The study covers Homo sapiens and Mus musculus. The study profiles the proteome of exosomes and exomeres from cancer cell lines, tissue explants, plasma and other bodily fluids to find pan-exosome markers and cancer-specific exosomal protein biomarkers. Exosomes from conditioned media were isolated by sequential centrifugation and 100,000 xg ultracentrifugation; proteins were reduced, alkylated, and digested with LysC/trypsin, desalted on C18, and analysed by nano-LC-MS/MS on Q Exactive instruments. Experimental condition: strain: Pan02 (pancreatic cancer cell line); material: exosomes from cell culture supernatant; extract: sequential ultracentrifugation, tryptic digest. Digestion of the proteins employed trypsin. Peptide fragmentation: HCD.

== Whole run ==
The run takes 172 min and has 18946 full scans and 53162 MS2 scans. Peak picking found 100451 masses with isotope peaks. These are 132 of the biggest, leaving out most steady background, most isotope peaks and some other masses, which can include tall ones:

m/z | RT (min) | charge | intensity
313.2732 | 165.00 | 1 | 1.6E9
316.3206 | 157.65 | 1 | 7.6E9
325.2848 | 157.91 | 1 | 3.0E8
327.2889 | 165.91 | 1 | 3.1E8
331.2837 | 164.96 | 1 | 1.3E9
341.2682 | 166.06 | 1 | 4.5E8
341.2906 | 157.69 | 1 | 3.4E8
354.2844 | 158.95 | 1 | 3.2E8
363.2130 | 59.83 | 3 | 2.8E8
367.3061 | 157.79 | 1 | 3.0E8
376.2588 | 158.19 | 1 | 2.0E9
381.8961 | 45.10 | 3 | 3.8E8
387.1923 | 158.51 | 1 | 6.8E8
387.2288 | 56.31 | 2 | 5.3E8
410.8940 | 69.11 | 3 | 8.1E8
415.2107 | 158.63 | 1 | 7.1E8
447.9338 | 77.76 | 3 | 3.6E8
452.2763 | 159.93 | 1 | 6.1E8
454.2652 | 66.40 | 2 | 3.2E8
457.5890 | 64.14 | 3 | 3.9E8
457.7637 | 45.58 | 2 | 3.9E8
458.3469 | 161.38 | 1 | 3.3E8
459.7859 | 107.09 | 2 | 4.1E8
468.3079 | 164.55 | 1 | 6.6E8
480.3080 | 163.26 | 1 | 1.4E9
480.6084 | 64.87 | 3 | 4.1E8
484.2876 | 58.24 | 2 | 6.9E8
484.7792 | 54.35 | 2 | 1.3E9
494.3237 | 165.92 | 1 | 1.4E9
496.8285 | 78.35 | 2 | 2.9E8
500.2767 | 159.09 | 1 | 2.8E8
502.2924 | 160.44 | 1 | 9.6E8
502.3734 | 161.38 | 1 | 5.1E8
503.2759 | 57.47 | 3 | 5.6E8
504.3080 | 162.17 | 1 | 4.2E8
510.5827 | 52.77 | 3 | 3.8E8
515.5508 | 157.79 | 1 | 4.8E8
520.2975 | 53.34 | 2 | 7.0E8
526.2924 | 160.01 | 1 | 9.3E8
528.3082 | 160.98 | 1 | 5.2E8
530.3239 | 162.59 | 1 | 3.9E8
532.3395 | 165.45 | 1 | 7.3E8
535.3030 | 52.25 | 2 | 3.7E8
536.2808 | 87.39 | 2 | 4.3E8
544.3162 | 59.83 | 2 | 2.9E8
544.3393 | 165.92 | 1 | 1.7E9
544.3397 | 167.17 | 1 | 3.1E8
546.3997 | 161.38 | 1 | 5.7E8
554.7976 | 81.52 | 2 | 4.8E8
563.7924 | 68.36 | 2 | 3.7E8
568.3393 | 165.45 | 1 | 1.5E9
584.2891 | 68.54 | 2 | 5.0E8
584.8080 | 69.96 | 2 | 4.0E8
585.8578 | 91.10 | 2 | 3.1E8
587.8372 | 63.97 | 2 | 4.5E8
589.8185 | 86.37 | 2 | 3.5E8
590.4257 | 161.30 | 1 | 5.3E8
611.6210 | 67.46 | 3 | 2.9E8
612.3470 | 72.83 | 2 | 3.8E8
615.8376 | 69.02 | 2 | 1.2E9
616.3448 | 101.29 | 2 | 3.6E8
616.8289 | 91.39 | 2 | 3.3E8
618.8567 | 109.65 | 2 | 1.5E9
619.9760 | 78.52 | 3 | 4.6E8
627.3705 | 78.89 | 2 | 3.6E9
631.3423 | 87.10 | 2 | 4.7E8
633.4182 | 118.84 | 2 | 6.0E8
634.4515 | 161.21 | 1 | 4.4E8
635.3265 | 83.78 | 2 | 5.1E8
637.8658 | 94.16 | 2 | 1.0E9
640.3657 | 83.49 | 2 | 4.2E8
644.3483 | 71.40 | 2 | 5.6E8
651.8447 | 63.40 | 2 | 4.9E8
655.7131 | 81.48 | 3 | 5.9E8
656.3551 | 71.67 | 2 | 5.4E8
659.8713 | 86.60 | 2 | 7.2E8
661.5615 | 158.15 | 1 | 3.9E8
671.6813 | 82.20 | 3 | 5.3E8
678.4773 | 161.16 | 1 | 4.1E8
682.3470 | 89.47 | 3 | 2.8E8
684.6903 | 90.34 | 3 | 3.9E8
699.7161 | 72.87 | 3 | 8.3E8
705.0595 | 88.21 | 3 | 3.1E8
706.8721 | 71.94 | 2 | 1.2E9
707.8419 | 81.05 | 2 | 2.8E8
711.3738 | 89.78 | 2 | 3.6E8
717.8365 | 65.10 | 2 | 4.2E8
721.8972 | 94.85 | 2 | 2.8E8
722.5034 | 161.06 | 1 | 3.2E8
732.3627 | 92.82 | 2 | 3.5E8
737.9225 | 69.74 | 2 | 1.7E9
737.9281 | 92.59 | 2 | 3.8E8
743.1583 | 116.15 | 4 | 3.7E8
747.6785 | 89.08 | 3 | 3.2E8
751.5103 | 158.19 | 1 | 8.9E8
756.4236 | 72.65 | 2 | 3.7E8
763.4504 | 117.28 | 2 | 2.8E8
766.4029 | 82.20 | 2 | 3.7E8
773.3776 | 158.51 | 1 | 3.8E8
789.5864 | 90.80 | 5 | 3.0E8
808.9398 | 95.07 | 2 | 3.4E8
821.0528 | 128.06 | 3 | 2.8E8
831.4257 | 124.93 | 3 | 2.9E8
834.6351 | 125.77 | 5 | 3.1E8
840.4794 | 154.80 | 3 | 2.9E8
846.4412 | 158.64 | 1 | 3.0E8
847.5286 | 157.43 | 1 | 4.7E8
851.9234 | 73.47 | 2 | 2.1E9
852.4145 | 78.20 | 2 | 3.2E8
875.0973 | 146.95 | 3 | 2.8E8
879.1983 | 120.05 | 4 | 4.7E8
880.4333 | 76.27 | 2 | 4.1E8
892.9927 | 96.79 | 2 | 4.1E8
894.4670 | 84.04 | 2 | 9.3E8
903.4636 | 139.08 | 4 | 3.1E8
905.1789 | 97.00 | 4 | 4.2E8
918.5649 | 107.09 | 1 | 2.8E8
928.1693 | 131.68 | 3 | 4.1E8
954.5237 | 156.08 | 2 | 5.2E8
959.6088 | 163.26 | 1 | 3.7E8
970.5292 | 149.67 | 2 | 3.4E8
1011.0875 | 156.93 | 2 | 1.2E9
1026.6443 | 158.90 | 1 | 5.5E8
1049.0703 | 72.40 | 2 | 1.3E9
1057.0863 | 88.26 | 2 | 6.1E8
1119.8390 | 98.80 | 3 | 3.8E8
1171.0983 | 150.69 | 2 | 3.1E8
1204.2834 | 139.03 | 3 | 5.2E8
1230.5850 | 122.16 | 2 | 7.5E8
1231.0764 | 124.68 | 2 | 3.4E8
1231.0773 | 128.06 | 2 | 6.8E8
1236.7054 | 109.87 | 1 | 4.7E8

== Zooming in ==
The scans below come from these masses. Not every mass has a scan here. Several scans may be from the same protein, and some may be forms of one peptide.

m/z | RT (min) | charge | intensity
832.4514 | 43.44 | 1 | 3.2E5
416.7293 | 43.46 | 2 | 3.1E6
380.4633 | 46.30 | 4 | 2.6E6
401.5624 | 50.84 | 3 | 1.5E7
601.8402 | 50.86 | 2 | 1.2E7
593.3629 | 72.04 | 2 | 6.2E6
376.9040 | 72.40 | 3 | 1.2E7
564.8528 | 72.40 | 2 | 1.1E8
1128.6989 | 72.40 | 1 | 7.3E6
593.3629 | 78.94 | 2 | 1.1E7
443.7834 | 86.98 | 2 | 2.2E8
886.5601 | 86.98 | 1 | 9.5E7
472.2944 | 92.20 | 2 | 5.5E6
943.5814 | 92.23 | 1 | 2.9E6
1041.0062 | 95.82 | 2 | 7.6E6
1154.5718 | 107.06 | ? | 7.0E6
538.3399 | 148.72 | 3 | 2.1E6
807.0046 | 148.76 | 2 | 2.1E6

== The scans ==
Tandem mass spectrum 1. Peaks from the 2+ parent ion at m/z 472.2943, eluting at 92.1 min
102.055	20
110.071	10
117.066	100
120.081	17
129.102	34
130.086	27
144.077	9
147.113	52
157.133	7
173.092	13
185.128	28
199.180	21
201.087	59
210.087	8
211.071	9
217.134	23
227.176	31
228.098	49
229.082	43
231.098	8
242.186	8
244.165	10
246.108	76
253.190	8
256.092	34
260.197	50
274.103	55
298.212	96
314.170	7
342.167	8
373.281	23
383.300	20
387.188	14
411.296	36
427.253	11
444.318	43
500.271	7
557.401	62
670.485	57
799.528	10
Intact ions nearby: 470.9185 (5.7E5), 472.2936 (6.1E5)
Fragment annotation: a1 117.066; internal ILA 298.212; a2 246.108; y5 557.401; y6 670.485; b2 274.103; y1 147.113; y2 260.197; y4 444.318; internal ILAL 411.296; y1-H2O 129.102; b2-H2O 256.092; internal IL 227.176; internal LA 185.128; y1-NH3 130.086; y3 373.281; internal IL-CO 199.180; E immonium 102.055; b3 387.188; internal EILA 427.253; y7 799.528; y2-H2O 242.186; internal LA-CO 157.133; b4 500.271
Ranking:
1. [+57.0215]-SEILALLK [0.85]
2. other [0.15]
From: Gag-Pol polyprotein (A0A240FAT1)

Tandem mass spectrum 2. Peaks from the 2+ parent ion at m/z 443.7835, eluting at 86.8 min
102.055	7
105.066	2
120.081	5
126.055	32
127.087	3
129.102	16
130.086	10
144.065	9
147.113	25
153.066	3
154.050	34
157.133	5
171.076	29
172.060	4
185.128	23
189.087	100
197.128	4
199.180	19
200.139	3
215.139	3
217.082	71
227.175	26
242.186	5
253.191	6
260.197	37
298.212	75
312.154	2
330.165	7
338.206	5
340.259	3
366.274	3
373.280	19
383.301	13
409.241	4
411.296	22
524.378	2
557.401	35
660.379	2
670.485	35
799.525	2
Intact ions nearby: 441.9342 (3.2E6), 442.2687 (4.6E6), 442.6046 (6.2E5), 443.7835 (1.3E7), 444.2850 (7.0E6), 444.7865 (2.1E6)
Compared with scan 1, the neutral mass is about 57.02 Da lighter. Recurring here: that scan's y1, y2, y3, y5, y6 and y7. Shifted by that mass: scan 1's b2 to 217.082, b3 to 330.165.
Fragment annotation: a2 189.087; internal ILA 298.212; b2 217.082; y2 260.197; y5 557.401; y6 670.485; internal IL 227.175; y1 147.113; internal LA 185.128; internal ILAL 411.296; internal IL-CO 199.180; y3 373.280; y1-H2O 129.102; y1-NH3 130.086; b3 330.165; E immonium 102.055; internal LA-CO 157.133; y2-H2O 242.186; y7 799.525; b3-H2O 312.154
Ranking:
1. SEILALLK [0.99]
From: Gag-Pol polyprotein (A0A240FAT1)

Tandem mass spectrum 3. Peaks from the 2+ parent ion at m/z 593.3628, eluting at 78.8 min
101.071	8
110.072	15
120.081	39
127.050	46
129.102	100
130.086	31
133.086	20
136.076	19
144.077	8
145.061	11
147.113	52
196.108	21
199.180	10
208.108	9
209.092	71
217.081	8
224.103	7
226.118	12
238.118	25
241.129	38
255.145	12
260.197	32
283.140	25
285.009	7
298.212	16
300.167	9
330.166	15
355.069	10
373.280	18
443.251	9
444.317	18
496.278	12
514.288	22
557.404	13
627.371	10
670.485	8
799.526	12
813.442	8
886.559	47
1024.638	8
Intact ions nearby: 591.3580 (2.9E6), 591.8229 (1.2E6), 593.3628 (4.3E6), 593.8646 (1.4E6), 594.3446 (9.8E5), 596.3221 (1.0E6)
Fragment annotation: y1-H2O 129.102; y1 147.113; y8 886.559; y2 260.197; y1-NH3 130.086; b2-NH3 283.140; y3 373.280; y4 444.317; internal ILA 298.212; internal SEI 330.166; y5 557.404; y7 799.526; b2 300.167; internal SEIL 443.251; a1 144.077; b7 813.442; y6 670.485
Ranking:
1. [+57.0215]-NKSEILALLK [0.45]
2. NK[+57.0215]SEILALLK [0.30]
3. other [0.25]
From: Gag-Pol polyprotein (A0A240FAT1), if the peptide is right

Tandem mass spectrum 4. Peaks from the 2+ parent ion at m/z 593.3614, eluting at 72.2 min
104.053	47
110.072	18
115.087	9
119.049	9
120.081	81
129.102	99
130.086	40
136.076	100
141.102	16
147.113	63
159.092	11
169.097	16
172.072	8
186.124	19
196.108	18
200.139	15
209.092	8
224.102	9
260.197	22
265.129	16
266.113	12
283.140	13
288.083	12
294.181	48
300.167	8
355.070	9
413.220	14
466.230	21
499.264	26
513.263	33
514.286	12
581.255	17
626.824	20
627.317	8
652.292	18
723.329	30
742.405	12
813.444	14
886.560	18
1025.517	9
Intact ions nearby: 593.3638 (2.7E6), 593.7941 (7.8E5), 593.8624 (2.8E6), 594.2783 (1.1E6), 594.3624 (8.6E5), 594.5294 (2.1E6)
Against scan 1, the neutral mass is about 242.13 Da heavier. The peaks in common include scan 1's y1 and y2. Shifted by that mass: that scan's b4 to 742.405 (b6 here).
Fragment annotation: y1-H2O 129.102; y1 147.113; y1-NH3 130.086; y2 260.197; y8 886.560; b7 813.444; b2-NH3 283.140; b6 742.405; b1 172.072; b2 300.167
Ranking:
1. [+57.0215]-NKSEILALLK [0.60]
2. NK[+57.0215]SEILALLK [0.25]
3. other [0.15]
From: Gag-Pol polyprotein (A0A240FAT1)

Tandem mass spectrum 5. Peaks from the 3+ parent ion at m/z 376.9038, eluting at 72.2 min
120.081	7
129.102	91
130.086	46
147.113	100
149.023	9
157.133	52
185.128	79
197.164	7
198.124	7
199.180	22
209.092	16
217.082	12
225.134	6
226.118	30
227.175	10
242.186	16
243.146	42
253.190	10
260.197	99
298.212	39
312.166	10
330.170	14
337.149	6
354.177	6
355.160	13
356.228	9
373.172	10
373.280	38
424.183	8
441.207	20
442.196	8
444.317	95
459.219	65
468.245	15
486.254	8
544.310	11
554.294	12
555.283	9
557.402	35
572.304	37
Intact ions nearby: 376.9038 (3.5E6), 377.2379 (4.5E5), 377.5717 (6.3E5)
Against scan 1, this peptide measures about 185.12 Da heavier. Recurring here: that scan's y1, y2, y3, y4 and y5. Shifted by that mass: that scan's b2 to 459.219 (b4 here), b3 to 572.304 (b5 here).
Fragment annotation: y1 147.113; y2 260.197; y4 444.317; y1-H2O 129.102; internal LA 185.128; b4 459.219; internal LA-CO 157.133; y1-NH3 130.086; b2 243.146; internal ILA 298.212; y3 373.280; b5 572.304; y5 557.402; b2-NH3 226.118; internal IL-CO 199.180; b4-H2O 441.207; y2-H2O 242.186; internal SE 217.082; b5-H2O 554.294; a5 544.310; internal IL 227.175; b3-H2O 312.166; b4-NH3 442.196; b2-H2O 225.134
Ranking:
1. NKSEILALLK [0.99]
From: Gag-Pol polyprotein (A0A240FAT1)

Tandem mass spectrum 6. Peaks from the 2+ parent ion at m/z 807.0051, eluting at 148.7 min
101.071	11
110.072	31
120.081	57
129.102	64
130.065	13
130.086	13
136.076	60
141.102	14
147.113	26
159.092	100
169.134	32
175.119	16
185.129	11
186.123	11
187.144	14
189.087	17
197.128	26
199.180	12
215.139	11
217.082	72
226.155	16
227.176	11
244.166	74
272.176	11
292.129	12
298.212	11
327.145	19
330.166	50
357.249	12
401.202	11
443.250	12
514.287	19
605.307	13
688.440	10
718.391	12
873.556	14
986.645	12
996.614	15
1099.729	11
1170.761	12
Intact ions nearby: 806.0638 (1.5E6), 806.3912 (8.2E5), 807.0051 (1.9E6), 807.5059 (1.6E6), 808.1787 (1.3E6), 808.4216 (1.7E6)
Relative to scan 2, this peptide measures about 726.44 Da heavier. The peaks in common include scan 2's b2, b3 and y1. Moved by the same mass: scan 2's y2 to 986.645 (y8 here), y3 to 1099.729 (y9 here).
Fragment annotation: y2 244.166; b2 217.082; y1-H2O 129.102; F immonium 120.081; b3 330.166; y1 147.113; b5 514.287; a2 189.087; y2-H2O 226.155; b9 996.614; y7 873.556; y1-NH3 130.086; y8 986.645; internal IL-CO 199.180; y10 1170.761; b4 443.250; y3 357.249; internal IL 227.176; internal ILA 298.212; y9 1099.729; internal LA 185.129; y6 688.440
Ranking:
1. SEILALLK[+57.0215]ALFLPK [0.90]
From: Gag-Pol polyprotein (A0A240FAT1)

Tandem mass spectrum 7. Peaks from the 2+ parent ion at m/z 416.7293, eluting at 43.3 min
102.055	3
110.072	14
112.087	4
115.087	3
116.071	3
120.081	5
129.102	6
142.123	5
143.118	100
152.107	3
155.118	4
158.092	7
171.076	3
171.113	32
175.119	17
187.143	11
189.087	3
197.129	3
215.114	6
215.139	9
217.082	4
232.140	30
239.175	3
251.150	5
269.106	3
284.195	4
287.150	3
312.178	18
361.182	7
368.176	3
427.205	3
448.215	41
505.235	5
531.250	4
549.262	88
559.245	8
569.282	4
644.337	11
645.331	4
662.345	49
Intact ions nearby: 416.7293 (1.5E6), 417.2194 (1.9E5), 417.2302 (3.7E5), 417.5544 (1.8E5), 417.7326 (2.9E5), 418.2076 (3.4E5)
Fragment annotation: a2 143.118; y5 549.262; y6 662.345; y4 448.215; b2 171.113; y2 232.140; y1 175.119; y6-H2O 644.337; internal LT-CO 187.143; internal LT 215.139; y3 361.182; y1-NH3 158.092; y2-NH3 215.114; y5-H2O 531.250; b3 284.195; R-NH3 immonium 112.087; internal SE 217.082; E immonium 102.055; internal LT-H2O 197.129; internal TS-H2O 171.076; internal TS 189.087
Ranking:
1. GLLTSEGR [0.99]
From: Gag-Pol polyprotein (A0A240FAT1)

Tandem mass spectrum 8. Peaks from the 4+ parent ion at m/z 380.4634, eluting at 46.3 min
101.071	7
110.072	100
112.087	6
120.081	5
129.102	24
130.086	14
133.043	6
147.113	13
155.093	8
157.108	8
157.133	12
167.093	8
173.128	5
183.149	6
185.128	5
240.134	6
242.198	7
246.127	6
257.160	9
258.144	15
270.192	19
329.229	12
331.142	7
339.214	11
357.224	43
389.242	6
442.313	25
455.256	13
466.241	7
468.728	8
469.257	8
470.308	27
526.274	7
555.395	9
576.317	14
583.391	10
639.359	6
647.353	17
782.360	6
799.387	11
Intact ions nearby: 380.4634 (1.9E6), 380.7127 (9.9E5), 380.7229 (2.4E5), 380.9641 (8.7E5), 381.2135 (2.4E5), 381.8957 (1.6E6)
Fragment annotation: no assignments
Ranking: no confident match

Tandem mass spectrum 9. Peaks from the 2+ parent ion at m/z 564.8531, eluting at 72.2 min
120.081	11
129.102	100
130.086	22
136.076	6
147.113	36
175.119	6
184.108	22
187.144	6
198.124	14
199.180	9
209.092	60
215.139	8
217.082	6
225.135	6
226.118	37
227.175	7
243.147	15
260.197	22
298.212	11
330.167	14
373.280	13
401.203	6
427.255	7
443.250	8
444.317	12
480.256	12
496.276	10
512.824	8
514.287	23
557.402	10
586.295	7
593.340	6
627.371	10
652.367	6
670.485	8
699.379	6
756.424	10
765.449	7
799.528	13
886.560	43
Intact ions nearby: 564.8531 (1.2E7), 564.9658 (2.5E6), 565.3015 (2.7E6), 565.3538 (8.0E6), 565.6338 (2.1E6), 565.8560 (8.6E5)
The same neutral mass as scan 5, in a different charge state and at about the same time. Recurring here: that scan's b2, y1, y2, y3, y4 and y5.
Fragment annotation: y1-H2O 129.102; y8 886.560; b2-NH3 226.118; y1 147.113; y2 260.197; y1-NH3 130.086; b2 243.147; internal SEI 330.167; y7 799.528; y3 373.280; y4 444.317; internal ILA 298.212; b7 756.424; y5 557.402; internal SEIL 443.250; y6 670.485; internal EILA 427.255; b2-H2O 225.135
Ranking:
1. NKSEILALLK [0.99]
From: Gag-Pol polyprotein (A0A240FAT1)

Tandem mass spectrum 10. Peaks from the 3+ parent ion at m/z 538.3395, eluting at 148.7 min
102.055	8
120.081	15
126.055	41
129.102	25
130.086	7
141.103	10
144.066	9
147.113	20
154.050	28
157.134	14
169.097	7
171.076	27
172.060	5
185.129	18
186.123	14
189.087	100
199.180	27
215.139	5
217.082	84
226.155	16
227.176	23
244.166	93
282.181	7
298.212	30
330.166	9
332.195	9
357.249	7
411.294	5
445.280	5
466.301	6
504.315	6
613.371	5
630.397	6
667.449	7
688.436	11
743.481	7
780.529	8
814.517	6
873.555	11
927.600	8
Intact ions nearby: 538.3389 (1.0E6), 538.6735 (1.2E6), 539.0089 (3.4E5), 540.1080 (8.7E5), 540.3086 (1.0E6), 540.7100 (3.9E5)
The same neutral mass as scan 6, at another charge and at about the same time. Shared peaks include scan 6's b2, b3, y1, y2, y3, y6 and y7.
Fragment annotation: a2 189.087; y2 244.166; b2 217.082; internal ILA 298.212; internal IL-CO 199.180; y1-H2O 129.102; internal IL 227.176; y1 147.113; internal LA 185.129; y2-H2O 226.155; F immonium 120.081; internal LA-CO 157.134; y7 873.555; y6 688.436; internal ALF 332.195; b3 330.166; E immonium 102.055; y3 357.249; y1-NH3 130.086; y4 504.315; internal ILAL 411.294; internal ALFL 445.280
Ranking:
1. SEILALLK[+57.0215]ALFLPK [0.90]
From: Gag-Pol polyprotein (A0A240FAT1)

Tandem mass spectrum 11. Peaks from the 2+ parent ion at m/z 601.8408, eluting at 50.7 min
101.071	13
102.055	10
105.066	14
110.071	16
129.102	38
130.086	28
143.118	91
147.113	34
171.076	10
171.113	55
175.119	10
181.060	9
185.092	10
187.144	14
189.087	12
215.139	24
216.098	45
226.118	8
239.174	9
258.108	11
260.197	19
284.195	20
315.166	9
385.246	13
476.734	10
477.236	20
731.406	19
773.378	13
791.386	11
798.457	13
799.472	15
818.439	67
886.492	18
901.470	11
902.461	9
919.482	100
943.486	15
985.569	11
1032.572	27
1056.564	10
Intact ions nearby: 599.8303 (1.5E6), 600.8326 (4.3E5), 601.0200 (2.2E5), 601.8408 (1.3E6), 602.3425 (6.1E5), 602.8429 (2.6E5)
Compared with scan 7, the neutral mass is about 370.22 Da heavier. Shared peaks include that scan's b2 and b3. Shifted by that mass: that scan's y3 to 731.406 (y6 here), y4 to 818.439 (y7 here), y5 to 919.482 (y8 here), y6 to 1032.572 (y9 here).
Fragment annotation: y8 919.482; a2 143.118; y7 818.439; b2 171.113; y1-H2O 129.102; y1 147.113; y1-NH3 130.086; y9 1032.572; internal LT 215.139; b3 284.195; y6 731.406; y2 260.197; b9 943.486; internal LT-CO 187.144; b4 385.246; internal TS 189.087; y8-H2O 901.470; E immonium 102.055; b10 1056.564; internal TS-H2O 171.076; y8-NH3 902.461
Ranking:
1. GLLTSEGREIK [0.99]
From: Gag-Pol polyprotein (A0A240FAT1)

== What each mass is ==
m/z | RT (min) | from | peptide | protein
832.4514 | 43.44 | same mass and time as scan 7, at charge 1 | GLLTSEGR | Gag-Pol polyprotein (A0A240FAT1)
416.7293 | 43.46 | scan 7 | GLLTSEGR | Gag-Pol polyprotein (A0A240FAT1)
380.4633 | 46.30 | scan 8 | no label | -
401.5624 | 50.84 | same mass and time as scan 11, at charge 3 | GLLTSEGREIK | Gag-Pol polyprotein (A0A240FAT1)
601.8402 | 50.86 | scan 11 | GLLTSEGREIK | Gag-Pol polyprotein (A0A240FAT1)
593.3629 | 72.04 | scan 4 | [+57.0215]-NKSEILALLK (site uncertain) | Gag-Pol polyprotein (A0A240FAT1)
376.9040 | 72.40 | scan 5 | NKSEILALLK | Gag-Pol polyprotein (A0A240FAT1)
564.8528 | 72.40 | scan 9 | NKSEILALLK | Gag-Pol polyprotein (A0A240FAT1)
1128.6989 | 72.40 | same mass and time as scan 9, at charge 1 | NKSEILALLK | Gag-Pol polyprotein (A0A240FAT1)
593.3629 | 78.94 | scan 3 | [+57.0215]-NKSEILALLK (only a guess) | Gag-Pol polyprotein (A0A240FAT1), if the peptide is right
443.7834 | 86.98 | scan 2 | SEILALLK | Gag-Pol polyprotein (A0A240FAT1)
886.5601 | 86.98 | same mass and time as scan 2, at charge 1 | SEILALLK | Gag-Pol polyprotein (A0A240FAT1)
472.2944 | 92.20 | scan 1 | [+57.0215]-SEILALLK | Gag-Pol polyprotein (A0A240FAT1)
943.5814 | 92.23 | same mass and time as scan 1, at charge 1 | [+57.0215]-SEILALLK | Gag-Pol polyprotein (A0A240FAT1)
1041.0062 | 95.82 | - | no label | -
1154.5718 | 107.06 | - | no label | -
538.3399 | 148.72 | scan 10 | SEILALLK[+57.0215]ALFLPK | Gag-Pol polyprotein (A0A240FAT1)
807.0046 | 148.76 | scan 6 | SEILALLK[+57.0215]ALFLPK | Gag-Pol polyprotein (A0A240FAT1)

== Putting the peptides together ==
- Scans 1, 2, 4, 5, 6, 7, 9, 10 and 11: 5 peptides of Gag-Pol polyprotein (A0A240FAT1). These scans cover residues 1260-1286 of its 1734 residues. Scan 3 may belong here too.